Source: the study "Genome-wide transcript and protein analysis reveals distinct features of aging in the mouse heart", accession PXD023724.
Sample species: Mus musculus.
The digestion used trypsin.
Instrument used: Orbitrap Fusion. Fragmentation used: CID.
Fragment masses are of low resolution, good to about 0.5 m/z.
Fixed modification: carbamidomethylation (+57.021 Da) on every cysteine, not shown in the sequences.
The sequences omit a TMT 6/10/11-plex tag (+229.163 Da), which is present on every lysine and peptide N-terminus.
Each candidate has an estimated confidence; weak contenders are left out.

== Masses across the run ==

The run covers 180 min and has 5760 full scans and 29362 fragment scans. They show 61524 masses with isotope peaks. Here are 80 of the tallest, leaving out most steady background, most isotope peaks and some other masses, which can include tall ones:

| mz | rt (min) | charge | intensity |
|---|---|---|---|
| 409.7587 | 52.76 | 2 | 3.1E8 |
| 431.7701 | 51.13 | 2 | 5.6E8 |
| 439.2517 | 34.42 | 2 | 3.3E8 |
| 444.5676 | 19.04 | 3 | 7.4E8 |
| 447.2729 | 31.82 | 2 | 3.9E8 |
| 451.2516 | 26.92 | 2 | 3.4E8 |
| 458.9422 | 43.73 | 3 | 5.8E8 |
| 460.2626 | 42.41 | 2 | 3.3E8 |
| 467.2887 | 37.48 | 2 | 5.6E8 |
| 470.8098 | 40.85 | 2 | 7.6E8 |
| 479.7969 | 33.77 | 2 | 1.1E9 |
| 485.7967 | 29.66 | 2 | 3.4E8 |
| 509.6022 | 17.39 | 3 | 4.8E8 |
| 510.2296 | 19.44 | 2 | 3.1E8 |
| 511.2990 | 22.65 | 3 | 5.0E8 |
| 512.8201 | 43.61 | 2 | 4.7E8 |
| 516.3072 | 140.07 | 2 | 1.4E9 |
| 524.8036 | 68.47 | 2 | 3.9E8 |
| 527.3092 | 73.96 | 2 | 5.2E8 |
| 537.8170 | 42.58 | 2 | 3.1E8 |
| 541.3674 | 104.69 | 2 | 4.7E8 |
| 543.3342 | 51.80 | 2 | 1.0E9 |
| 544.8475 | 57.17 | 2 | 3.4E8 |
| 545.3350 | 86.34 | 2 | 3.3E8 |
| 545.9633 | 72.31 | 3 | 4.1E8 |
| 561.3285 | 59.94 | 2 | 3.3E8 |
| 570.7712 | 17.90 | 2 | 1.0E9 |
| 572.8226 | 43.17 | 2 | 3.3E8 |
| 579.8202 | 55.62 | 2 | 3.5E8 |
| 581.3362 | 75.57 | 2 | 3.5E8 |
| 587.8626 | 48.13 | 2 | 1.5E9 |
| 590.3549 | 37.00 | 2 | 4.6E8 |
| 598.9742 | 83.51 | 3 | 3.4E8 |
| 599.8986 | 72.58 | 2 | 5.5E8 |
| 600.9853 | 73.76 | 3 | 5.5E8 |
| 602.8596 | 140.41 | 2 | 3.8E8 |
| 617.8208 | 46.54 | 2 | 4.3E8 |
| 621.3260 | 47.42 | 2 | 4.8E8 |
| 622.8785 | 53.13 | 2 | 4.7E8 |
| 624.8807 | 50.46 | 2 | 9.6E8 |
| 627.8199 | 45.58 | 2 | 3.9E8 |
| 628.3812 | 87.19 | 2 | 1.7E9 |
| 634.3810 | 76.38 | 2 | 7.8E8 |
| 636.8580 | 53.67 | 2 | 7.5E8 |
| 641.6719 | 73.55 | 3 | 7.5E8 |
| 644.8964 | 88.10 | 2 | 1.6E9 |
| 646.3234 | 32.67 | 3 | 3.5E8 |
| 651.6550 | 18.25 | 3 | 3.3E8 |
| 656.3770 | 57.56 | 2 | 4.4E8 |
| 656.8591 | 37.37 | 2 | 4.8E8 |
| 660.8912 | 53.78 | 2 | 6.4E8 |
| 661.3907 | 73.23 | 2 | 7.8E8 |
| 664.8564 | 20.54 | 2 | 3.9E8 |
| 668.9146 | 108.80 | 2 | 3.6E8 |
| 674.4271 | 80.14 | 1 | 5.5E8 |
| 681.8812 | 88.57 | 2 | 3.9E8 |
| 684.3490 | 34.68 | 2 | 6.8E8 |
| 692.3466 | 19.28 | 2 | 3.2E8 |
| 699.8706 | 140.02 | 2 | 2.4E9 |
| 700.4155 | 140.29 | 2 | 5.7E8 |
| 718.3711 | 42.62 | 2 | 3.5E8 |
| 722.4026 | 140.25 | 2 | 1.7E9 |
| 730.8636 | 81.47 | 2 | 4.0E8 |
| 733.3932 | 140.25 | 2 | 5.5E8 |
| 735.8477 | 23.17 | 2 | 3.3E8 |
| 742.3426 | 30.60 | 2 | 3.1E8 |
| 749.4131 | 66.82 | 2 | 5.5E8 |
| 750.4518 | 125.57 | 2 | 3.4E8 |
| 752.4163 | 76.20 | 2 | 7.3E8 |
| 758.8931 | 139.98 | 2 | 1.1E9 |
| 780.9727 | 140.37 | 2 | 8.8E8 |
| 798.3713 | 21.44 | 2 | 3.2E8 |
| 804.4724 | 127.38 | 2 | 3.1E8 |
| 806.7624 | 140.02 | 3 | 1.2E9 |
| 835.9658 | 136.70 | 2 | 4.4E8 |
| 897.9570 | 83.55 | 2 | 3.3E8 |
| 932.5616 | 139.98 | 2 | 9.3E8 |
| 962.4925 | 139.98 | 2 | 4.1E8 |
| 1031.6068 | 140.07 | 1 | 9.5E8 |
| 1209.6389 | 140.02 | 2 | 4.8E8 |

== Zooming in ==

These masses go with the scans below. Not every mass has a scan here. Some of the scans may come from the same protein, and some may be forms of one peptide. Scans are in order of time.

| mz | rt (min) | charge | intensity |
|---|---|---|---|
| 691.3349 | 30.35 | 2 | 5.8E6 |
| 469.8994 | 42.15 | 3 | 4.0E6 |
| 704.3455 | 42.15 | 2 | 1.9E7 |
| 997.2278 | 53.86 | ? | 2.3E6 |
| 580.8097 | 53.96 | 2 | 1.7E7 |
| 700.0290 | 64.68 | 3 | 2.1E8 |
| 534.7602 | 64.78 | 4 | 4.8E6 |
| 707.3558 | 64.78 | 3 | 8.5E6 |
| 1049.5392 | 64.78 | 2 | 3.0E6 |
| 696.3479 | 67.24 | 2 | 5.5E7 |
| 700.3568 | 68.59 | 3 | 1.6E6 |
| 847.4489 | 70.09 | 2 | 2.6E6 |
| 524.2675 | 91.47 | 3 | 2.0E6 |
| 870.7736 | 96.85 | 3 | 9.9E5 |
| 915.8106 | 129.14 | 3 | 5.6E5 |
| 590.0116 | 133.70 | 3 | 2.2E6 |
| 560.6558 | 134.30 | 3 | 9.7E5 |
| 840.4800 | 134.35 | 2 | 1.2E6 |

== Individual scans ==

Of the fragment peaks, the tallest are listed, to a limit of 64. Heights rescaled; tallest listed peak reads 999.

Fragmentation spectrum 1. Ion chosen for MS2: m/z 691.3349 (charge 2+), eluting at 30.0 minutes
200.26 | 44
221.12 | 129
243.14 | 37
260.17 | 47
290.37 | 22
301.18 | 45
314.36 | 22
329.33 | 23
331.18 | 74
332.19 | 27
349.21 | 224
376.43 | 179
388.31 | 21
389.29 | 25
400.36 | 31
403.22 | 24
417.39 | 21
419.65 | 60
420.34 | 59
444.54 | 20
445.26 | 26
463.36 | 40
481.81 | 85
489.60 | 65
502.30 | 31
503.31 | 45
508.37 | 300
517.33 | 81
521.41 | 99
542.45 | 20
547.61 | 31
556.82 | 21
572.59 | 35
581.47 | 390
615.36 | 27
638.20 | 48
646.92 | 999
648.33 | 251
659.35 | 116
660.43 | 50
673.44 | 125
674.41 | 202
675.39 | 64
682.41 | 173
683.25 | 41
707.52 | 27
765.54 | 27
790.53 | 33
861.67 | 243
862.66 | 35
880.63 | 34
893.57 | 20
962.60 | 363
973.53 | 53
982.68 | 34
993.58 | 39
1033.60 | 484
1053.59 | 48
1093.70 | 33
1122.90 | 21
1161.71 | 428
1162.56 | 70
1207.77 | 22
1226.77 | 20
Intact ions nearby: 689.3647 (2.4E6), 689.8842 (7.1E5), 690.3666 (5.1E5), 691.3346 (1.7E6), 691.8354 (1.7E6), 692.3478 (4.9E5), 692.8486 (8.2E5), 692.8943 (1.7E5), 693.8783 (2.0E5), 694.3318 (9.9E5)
Putative IDs: {"VAM(+15.99)QDATAQMA": "near certain, 99%"}
Peak identities:
221.12	y2
329.33	b1
331.18	y3-H2O
349.21	y3
400.36	b2
403.22	y4-NH3
420.34	y4
503.31	y5-H2O
521.41	y5
547.61	b3
682.41	parent-H2O^2
707.52	y7
790.53	b5
861.67	b6
862.66	b6 13C
962.60	b7
982.68	y9
1033.60	b8
1053.59	y10
1161.71	b9
1162.56	b9 13C

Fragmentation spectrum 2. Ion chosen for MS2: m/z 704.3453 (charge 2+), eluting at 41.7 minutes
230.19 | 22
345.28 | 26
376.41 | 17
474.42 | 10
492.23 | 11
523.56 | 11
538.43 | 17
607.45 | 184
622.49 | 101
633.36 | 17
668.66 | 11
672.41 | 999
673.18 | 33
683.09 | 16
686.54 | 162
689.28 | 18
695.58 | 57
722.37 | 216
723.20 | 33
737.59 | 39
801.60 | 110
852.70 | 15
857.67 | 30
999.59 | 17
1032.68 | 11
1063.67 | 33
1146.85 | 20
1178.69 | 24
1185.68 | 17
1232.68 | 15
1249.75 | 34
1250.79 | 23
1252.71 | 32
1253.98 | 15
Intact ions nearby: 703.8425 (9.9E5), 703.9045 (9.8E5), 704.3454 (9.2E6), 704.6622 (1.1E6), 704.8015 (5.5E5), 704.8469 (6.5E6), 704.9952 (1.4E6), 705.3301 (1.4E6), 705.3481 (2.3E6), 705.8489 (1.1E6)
Putative IDs: {"N(+0.98)FDDYM(+15.99)K": "near certain, 99%"}
Peak identities:
345.28	b1
376.41	y1
474.42	b2-H2O
607.45	b3
686.54	y3
695.58	parent-H2O^2
722.37	b4
723.20	b4 13C
801.60	y4
857.67	a5
1063.67	y6

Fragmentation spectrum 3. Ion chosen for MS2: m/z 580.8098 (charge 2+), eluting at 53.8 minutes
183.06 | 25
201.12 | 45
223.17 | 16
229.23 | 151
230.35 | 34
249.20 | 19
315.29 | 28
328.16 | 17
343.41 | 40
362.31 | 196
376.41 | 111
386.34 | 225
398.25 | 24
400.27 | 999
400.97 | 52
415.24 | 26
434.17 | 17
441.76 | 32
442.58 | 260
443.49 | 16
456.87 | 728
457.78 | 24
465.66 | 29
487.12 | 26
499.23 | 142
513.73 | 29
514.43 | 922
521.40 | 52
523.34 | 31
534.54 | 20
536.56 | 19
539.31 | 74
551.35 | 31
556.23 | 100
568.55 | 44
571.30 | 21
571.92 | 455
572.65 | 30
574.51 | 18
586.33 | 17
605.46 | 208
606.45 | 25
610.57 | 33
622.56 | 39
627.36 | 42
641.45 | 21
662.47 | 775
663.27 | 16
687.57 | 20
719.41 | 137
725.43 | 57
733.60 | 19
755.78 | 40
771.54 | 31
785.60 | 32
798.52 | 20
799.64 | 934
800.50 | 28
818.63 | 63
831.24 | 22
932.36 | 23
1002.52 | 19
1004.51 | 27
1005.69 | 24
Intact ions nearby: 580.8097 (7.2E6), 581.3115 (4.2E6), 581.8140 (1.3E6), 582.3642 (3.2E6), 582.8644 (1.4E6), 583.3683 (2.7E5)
Putative IDs: {"IVYGHLDD": "near certain, 99%"}
Peak identities:
249.20	y2
315.29	a1
343.41	b1
362.31	y3
400.27	b5^2
442.58	b2
443.49	b2 13C
456.87	b6^2
499.23	y4
514.43	b7^2
556.23	y5
571.92	parent-H2O^2
605.46	b3
606.45	b3 13C
662.47	b4
719.41	y6
799.64	b5
818.63	y7

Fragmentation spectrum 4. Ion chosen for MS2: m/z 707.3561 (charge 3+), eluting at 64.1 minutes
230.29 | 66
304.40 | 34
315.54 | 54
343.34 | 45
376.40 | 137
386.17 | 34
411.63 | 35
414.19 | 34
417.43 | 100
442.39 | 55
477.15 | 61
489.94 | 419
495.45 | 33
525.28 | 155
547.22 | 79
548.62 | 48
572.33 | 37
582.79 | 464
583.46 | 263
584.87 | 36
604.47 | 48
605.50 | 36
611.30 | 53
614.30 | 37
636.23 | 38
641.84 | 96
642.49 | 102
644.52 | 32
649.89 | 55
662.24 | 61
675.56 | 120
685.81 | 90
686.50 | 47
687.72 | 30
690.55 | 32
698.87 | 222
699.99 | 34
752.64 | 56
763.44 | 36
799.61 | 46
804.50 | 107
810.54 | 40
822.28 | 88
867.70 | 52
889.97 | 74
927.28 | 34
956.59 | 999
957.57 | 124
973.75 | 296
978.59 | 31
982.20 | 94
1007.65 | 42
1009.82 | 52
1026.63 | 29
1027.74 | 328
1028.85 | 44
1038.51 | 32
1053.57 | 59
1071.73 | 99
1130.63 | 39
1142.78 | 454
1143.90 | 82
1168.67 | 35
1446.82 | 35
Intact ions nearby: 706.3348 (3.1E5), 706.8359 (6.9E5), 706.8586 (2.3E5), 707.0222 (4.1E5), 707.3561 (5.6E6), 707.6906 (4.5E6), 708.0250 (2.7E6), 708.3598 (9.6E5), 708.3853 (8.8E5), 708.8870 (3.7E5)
Relative to scan 3, this peptide measures about 959.44 Da heavier. Recurring here: scan 3's b1, b2 and b5.
Putative IDs: {"IVYGHLDDPANQEIER with a sodium ion in place of a proton (+21.982 Da) (unlocalised)": "very likely, 90%"}
Peak identities:
304.40	y2
315.54	a1
343.34	b1
417.43	y3
442.39	b2
489.94	y8^2
644.52	b4-H2O
799.61	b5
810.54	y6
973.75	b15^2
978.59	y8
1027.74	b7
1028.85	b7 13C
1142.78	b8
1143.90	b8 13C

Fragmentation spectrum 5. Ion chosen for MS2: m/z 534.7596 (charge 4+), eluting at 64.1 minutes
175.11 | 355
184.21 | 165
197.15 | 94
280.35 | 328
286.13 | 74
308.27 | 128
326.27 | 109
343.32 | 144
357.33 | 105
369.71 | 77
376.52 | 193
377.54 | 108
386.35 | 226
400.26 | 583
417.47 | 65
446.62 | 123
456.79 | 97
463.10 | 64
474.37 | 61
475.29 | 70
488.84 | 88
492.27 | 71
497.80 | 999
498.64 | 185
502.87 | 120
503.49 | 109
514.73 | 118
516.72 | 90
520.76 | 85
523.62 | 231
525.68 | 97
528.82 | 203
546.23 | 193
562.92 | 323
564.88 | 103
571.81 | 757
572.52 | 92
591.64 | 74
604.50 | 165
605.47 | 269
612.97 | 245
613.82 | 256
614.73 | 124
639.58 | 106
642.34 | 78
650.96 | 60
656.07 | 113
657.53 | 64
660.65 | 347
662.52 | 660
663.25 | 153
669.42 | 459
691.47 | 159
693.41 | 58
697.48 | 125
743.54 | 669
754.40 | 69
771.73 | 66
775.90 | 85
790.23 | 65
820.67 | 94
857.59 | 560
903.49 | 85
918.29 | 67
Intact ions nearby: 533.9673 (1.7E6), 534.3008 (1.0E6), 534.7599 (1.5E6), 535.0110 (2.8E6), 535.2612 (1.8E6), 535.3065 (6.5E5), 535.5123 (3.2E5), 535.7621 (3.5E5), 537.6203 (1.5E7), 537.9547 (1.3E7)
Putative IDs: unidentified

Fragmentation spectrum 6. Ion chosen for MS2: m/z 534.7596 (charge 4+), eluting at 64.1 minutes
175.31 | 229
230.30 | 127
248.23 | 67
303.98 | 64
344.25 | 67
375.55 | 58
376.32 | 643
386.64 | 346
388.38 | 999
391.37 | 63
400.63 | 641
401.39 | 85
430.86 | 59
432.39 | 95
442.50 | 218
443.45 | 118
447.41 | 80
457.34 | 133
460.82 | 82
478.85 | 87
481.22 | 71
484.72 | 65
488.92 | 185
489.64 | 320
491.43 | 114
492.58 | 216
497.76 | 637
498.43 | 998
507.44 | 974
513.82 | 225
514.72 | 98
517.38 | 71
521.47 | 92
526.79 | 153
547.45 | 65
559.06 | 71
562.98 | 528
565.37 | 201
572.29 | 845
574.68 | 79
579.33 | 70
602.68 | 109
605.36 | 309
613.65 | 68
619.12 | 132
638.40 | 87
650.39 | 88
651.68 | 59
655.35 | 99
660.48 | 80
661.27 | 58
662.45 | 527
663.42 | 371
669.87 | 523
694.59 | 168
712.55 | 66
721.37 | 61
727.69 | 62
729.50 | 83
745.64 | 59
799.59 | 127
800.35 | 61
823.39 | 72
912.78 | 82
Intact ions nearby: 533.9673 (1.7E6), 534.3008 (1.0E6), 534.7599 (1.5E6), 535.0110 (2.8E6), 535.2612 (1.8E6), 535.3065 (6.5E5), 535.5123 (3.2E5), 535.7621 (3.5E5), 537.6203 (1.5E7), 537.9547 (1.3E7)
Against scan 4, the neutral mass is about 15.96 Da heavier. Recurring here: that scan's b2 and b5. Shifted by that mass, divided by the ion's charge: scan 4's y8^2 to 497.76.
Putative IDs: {"IVYGHLDDPANQEIER with a calcium ion in place of two protons (+37.947 Da) (unlocalised)": "very likely, 90%"}
Peak identities:
175.31	y1
400.63	b5^2
442.50	b2
488.92	y8-H2O^2
492.58	y12^3
497.76	y8^2
562.98	b8-H2O^2
572.29	b8^2
605.36	b3
660.48	y11-H2O^2
662.45	b4
712.55	y5
799.59	b5
912.78	b6

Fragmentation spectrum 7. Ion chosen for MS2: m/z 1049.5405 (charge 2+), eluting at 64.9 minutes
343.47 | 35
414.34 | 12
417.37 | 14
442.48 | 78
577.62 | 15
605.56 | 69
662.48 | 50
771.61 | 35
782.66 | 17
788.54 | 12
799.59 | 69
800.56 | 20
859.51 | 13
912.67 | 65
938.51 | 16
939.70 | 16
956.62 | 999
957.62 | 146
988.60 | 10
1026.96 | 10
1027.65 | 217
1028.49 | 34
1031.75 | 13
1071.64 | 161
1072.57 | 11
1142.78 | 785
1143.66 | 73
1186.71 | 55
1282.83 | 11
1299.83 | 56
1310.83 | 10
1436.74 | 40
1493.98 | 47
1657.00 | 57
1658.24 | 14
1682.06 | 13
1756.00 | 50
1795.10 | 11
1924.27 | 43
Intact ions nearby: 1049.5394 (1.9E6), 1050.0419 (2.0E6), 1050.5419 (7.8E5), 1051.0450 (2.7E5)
Against scan 4, the neutral mass is about 21.98 Da lighter. Recurring here: scan 4's b1, b2, b5, b7, b8 and y3. Shifted by that mass: scan 4's y6 to 788.54, y8 to 956.62.
Putative IDs: {"IVYGHLDDPANQEIER": "near certain, 99%"}
Peak identities:
343.47	b1
417.37	y3
442.48	b2
577.62	a3
605.56	b3
662.48	b4
788.54	y6
799.59	b5
800.56	b5 13C
859.51	y7
912.67	b6
956.62	y8
957.62	y8 13C
1027.65	b7
1028.49	b7 13C
1071.64	y9
1072.57	y9 13C
1142.78	b8
1143.66	b8 13C
1186.71	y10
1299.83	y11
1310.83	b10
1436.74	y12
1493.98	y13
1657.00	y14
1682.06	b13
1756.00	y15
1795.10	b14
1924.27	b15

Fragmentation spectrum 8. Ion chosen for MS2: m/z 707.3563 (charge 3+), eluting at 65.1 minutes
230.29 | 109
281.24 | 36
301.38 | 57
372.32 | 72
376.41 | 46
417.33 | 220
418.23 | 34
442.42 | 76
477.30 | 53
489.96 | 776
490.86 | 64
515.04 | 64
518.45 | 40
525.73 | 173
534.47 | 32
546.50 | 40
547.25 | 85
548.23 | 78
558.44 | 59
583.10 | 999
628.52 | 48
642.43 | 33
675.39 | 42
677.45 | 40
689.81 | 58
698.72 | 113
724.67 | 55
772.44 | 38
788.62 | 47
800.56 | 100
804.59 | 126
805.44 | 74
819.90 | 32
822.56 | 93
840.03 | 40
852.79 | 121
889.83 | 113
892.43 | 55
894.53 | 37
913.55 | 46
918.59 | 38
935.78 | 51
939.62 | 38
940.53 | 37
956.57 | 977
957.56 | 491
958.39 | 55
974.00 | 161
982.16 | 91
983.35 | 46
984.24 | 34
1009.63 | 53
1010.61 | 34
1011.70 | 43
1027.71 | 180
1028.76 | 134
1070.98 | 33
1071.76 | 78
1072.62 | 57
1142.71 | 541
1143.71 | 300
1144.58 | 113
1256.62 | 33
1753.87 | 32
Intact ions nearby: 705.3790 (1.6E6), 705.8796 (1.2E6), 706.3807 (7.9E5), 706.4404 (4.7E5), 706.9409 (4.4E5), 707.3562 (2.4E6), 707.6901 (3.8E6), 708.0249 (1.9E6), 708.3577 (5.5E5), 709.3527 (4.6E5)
Putative IDs: {"IVYGHLDDPANQEIER + a sodium ion in place of a proton (+21.982 Da) (site open)": "toss-up, 40%", "something unlisted": "toss-up, 60%"}
Peak identities:
417.33	y3
418.23	y3 13C
442.42	b2
546.50	y4
547.25	y9^2
583.10	b8^2
840.03	y14^2
852.79	b13^2
889.83	y15^2
894.53	b6-H2O
939.62	y8-NH3
956.57	y8
957.56	y8 13C
1009.63	b7-H2O
1010.61	b7-H2O 13C
1027.71	b7
1028.76	b7 13C

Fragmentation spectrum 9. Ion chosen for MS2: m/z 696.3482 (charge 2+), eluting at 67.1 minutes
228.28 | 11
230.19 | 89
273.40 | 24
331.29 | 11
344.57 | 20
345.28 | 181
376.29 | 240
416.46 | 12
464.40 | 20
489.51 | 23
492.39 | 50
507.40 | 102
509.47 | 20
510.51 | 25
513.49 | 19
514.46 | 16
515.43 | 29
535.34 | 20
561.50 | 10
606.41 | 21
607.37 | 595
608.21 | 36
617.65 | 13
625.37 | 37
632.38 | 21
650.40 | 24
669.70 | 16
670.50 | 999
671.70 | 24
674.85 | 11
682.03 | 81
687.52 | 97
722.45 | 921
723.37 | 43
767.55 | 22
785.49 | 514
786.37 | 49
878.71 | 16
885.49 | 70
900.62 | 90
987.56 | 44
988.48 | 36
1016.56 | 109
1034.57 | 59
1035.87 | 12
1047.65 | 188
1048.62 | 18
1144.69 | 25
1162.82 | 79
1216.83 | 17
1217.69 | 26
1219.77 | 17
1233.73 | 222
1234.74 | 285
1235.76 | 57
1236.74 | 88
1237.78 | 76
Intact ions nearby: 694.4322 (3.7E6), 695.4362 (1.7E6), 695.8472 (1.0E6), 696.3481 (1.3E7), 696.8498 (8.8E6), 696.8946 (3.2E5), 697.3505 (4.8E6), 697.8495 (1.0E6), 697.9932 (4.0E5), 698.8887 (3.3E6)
Against scan 2, the neutral mass is about 15.99 Da lighter. Shared peaks include scan 2's b1, b3, b4 and y1. Moved by the same mass: scan 2's y3 to 670.50, y4 to 785.49, y6 to 1047.65.
Putative IDs: {"N(+0.98)FDDYMK": "near certain, 99%"}
Peak identities:
345.28	b1
376.29	y1
464.40	a2
489.51	y2-H2O
492.39	b2
507.40	y2
515.43	y6-H2O^2
607.37	b3
608.21	b3 13C
670.50	y3
671.70	y3 13C
687.52	parent-H2O^2
722.45	b4
723.37	b4 13C
767.55	y4-H2O
785.49	y4
786.37	y4 13C
885.49	b5
900.62	y5
1016.56	b6
1047.65	y6
1048.62	y6 13C

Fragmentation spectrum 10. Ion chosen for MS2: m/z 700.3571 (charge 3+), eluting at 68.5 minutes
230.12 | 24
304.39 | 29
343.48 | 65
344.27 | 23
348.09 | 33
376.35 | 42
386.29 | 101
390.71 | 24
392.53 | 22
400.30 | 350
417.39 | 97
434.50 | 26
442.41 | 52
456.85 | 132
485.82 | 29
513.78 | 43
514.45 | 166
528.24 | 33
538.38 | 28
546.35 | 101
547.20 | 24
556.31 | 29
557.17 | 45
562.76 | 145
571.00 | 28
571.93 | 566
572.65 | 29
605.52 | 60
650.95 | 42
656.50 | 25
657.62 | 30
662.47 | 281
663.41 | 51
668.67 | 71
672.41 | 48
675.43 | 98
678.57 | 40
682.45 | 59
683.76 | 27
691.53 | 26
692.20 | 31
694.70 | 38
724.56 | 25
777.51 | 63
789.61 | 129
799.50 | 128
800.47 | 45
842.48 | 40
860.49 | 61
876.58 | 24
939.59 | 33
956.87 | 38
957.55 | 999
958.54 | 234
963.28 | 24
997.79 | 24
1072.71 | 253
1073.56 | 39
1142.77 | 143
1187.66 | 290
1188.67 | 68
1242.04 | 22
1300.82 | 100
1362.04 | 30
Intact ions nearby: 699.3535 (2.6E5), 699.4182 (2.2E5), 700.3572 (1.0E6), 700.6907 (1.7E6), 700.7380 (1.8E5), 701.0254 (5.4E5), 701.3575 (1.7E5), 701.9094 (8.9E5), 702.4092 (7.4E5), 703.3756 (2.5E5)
Against scan 7, the neutral mass is about 0.98 Da heavier. Shared peaks include scan 7's b1, b2, b3, b4, b5, b8 and y3.
Putative IDs: {"IVYGHLDDPANQ(+0.98)EIER": "likely, 75%", "IVYGHLDDPAN(+0.98)QEIER": "long shot, 25%"}
Peak identities, taking the likeliest candidate:
304.39	y2
343.48	b1
400.30	b5^2 or y3-NH3
417.39	y3
442.41	b2
456.85	b6^2
514.45	b7^2
546.35	y4
547.20	y4 13C
571.93	b8^2
605.52	b3
650.95	y11^2
662.47	b4
663.41	b4 13C
675.43	y5
777.51	b12^2
789.61	y6
799.50	b5
800.47	b5 13C
860.49	y7
939.59	y8-H2O
957.55	y8
958.54	y8 13C
963.28	b15^2
1072.71	y9
1073.56	y9 13C
1142.77	b8
1187.66	y10
1188.67	y10 13C
1300.82	y11

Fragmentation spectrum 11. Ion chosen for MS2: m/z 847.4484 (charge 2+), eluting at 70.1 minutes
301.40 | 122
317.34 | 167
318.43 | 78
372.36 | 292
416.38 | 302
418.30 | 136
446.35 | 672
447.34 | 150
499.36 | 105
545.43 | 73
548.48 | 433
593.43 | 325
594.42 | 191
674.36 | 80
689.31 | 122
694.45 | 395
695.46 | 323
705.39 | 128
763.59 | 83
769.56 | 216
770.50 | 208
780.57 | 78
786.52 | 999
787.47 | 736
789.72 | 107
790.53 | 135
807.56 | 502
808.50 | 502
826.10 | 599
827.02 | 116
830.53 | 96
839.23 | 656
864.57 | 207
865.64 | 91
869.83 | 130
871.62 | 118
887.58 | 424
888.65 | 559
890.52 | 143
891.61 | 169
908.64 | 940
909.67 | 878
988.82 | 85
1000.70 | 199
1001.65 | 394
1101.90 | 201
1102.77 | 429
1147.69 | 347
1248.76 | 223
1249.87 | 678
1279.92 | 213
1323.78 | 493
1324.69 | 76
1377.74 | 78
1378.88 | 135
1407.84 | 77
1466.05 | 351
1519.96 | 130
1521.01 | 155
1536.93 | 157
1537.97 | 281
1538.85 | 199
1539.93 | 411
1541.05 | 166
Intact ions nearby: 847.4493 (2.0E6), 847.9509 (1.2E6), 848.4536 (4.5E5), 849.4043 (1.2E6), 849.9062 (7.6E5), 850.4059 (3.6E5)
Putative IDs: {"SQ(+0.98)FTITPGSEQIR": "near certain, 99%"}
Peak identities:
317.34	b1
416.38	y3
418.30	a2
446.35	b2
447.34	b2 13C
545.43	y4
593.43	b3
689.31	y12^2 or y6
694.45	b4
769.56	y7-NH3
786.52	y7
790.53	b5-NH3
807.56	b5
887.58	y8
890.52	b6-H2O
891.61	b6-NH3
908.64	b6
1000.70	y9
1248.76	y11
1377.74	y12
1519.96	b12

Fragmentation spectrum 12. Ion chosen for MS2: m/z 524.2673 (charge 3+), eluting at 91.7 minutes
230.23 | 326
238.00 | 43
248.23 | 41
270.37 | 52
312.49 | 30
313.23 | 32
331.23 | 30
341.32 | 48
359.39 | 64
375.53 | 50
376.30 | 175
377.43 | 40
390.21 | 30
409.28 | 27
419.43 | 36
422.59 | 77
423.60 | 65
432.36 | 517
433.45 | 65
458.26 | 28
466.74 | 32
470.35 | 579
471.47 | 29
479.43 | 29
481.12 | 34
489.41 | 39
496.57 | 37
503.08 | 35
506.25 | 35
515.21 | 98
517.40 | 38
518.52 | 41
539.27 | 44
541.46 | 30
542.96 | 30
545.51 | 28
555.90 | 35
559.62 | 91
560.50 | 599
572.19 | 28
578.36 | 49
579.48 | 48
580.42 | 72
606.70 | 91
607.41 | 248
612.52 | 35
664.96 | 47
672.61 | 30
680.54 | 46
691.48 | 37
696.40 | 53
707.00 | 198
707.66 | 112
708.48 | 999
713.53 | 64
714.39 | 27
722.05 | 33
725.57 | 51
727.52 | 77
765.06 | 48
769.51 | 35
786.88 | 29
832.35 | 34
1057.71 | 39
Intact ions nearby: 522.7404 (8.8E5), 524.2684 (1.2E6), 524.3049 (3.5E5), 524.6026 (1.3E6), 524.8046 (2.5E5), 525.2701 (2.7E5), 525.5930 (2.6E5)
Putative IDs: no confident match

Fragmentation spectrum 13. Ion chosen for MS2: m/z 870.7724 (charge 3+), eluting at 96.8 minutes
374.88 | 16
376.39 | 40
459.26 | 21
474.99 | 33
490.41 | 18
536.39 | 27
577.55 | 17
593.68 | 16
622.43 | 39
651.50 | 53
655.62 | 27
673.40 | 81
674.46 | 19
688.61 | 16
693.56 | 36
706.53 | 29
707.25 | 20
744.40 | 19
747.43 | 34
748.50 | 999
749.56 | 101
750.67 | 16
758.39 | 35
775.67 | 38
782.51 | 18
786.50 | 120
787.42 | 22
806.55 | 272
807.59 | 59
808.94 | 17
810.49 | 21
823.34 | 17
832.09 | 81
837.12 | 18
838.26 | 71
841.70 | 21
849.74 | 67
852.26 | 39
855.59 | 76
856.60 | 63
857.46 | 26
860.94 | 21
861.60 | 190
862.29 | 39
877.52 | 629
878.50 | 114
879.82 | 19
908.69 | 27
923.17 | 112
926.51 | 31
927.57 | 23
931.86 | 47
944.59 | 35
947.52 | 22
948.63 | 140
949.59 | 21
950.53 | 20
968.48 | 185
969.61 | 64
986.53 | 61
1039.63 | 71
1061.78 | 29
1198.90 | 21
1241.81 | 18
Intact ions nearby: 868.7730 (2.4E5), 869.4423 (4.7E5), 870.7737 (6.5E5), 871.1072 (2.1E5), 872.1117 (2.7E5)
Putative IDs: {"GGDYALAPGSQTSDLSLPDCK": "near certain, 99%"}
Peak identities:
376.39	y1
459.26	b3
474.99	y6^2
536.39	y2
622.43	b4
651.50	y3
693.56	b5
748.50	y4
749.56	y4 13C
775.67	b14^2
806.55	b6
807.59	b6 13C
832.09	b15^2
861.60	y5
877.52	b7
878.50	b7 13C
923.17	b17-H2O^2
948.63	y6
949.59	y6 13C
1061.78	y7

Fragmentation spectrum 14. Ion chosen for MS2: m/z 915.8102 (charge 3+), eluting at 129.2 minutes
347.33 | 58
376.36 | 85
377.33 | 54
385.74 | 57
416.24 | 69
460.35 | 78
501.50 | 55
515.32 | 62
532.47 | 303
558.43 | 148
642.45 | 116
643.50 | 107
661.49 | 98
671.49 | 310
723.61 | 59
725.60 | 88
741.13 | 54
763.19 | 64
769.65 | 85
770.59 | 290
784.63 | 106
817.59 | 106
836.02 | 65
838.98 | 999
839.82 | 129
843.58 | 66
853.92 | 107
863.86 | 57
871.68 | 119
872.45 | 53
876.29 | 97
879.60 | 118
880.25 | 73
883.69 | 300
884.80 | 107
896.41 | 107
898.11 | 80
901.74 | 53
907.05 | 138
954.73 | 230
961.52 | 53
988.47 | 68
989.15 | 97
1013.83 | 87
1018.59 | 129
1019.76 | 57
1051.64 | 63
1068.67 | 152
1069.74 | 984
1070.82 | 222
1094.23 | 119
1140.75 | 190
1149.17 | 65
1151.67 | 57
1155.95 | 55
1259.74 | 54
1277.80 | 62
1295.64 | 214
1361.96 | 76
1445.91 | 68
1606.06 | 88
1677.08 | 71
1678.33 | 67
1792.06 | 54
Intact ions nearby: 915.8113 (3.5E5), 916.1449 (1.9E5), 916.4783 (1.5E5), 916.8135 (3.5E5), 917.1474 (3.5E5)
Putative IDs: {"DVGGIVLAN(+0.98)ACGPCIGQWDRK": "near certain, 98%"}
Peak identities:
376.36	y1
501.50	b3
532.47	y2
558.43	b4
671.49	b5
723.61	y10^2
770.59	b6
838.98	y12^2
883.69	b7
884.80	b7 13C
896.41	y13^2
954.73	b8
961.52	y5
988.47	y15^2
1018.59	y6
1019.76	y6 13C
1051.64	b9-H2O
1069.74	b9
1070.82	b9 13C
1140.75	b10
1151.67	y19^2
1445.91	y10
1677.08	y12
1792.06	y13

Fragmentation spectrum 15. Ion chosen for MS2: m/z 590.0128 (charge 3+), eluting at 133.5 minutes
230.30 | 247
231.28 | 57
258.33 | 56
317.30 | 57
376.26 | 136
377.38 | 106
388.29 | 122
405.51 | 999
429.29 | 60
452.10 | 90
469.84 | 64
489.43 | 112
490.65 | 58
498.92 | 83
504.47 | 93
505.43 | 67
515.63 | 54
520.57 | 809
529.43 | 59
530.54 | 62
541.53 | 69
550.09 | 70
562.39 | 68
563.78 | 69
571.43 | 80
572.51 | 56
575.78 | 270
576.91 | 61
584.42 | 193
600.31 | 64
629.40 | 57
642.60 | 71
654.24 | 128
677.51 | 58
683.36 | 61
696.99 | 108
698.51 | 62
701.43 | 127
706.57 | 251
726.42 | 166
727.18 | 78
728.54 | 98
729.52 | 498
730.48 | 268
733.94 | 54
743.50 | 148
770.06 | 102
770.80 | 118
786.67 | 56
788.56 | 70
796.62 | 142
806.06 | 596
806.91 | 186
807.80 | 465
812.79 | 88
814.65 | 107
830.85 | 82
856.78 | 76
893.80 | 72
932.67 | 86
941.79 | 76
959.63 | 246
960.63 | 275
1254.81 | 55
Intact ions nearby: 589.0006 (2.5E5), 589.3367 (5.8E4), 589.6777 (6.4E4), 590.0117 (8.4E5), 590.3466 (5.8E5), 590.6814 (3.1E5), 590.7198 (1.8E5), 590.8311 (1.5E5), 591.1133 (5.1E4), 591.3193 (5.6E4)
Putative IDs: unassigned

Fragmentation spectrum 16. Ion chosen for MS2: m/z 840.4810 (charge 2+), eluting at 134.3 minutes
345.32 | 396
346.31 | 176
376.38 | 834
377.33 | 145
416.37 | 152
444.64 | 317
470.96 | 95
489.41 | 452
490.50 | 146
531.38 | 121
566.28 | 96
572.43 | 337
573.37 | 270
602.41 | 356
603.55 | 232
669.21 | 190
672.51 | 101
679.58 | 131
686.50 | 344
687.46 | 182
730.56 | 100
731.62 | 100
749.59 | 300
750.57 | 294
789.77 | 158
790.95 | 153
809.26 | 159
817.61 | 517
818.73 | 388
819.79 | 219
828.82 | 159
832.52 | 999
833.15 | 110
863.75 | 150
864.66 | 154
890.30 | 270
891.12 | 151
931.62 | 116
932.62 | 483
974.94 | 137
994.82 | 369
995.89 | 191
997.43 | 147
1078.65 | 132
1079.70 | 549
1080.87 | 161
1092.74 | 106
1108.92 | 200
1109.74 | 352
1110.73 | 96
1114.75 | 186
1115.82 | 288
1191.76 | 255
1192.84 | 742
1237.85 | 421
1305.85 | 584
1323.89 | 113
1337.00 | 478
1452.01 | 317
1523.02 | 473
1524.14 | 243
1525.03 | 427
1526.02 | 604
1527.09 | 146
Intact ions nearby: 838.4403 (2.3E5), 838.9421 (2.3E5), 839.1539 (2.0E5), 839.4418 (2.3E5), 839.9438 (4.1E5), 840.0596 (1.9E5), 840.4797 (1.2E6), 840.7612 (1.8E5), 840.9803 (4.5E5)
Putative IDs: {"DVQNMNFLLK": "near certain, 99%"}
Peak identities:
345.32	b1
376.38	y1
377.33	y1 13C
416.37	a2
489.41	y2
490.50	y2 13C
572.43	b3
602.41	y3
686.50	b4
687.46	b4 13C
731.62	y4-H2O
749.59	y4
817.61	b5
863.75	y5
931.62	b6
994.82	y6
995.89	y6 13C
1078.65	b7
1191.76	b8

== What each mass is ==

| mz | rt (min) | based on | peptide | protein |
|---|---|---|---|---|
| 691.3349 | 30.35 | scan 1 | VAM(+15.99)QDATAQMA | Aco2 |
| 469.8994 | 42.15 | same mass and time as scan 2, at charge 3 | N(+0.98)FDDYM(+15.99)K | Fabp3 (or a close relative) |
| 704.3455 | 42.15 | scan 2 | N(+0.98)FDDYM(+15.99)K | Fabp3 (or a close relative) |
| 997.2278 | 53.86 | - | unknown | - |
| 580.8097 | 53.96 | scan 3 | IVYGHLDD | Aco2 |
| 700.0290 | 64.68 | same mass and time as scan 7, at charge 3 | IVYGHLDDPANQEIER | Aco2 |
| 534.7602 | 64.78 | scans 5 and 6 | IVYGHLDDPANQEIER with a calcium ion in place of two protons (+37.947 Da) (unlocalised) | Aco2 |
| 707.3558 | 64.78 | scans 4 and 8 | IVYGHLDDPANQEIER with a sodium ion in place of a proton (+21.982 Da); the site is not settled | Aco2 |
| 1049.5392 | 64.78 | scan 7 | IVYGHLDDPANQEIER | Aco2 |
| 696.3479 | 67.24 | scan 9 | N(+0.98)FDDYMK | Fabp3 (or a close relative) |
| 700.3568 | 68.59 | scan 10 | IVYGHLDDPANQ(+0.98)EIER (site uncertain) | Aco2 |
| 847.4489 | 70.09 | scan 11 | SQ(+0.98)FTITPGSEQIR | Aco2 |
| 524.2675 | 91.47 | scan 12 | unknown | - |
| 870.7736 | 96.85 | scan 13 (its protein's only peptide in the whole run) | GGDYALAPGSQTSDLSLPDCK | H2-K1 (rests on one peptide) |
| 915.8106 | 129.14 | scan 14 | DVGGIVLAN(+0.98)ACGPCIGQWDRK | Aco2 |
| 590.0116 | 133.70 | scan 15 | unknown | - |
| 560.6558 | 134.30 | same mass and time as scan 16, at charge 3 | DVQNMNFLLK | Ktn1 |
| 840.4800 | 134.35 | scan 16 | DVQNMNFLLK | Ktn1 |

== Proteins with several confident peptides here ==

- Scans 1, 3, 4, 6, 7, 10, 11 and 14: 5 peptides of Aconitate hydratase, mitochondrial (Aco2, Q99KI0). These scans cover residues 69-84, 96-106, 412-424 and 438-458 of its 780 residues. Scan 8 may belong here too.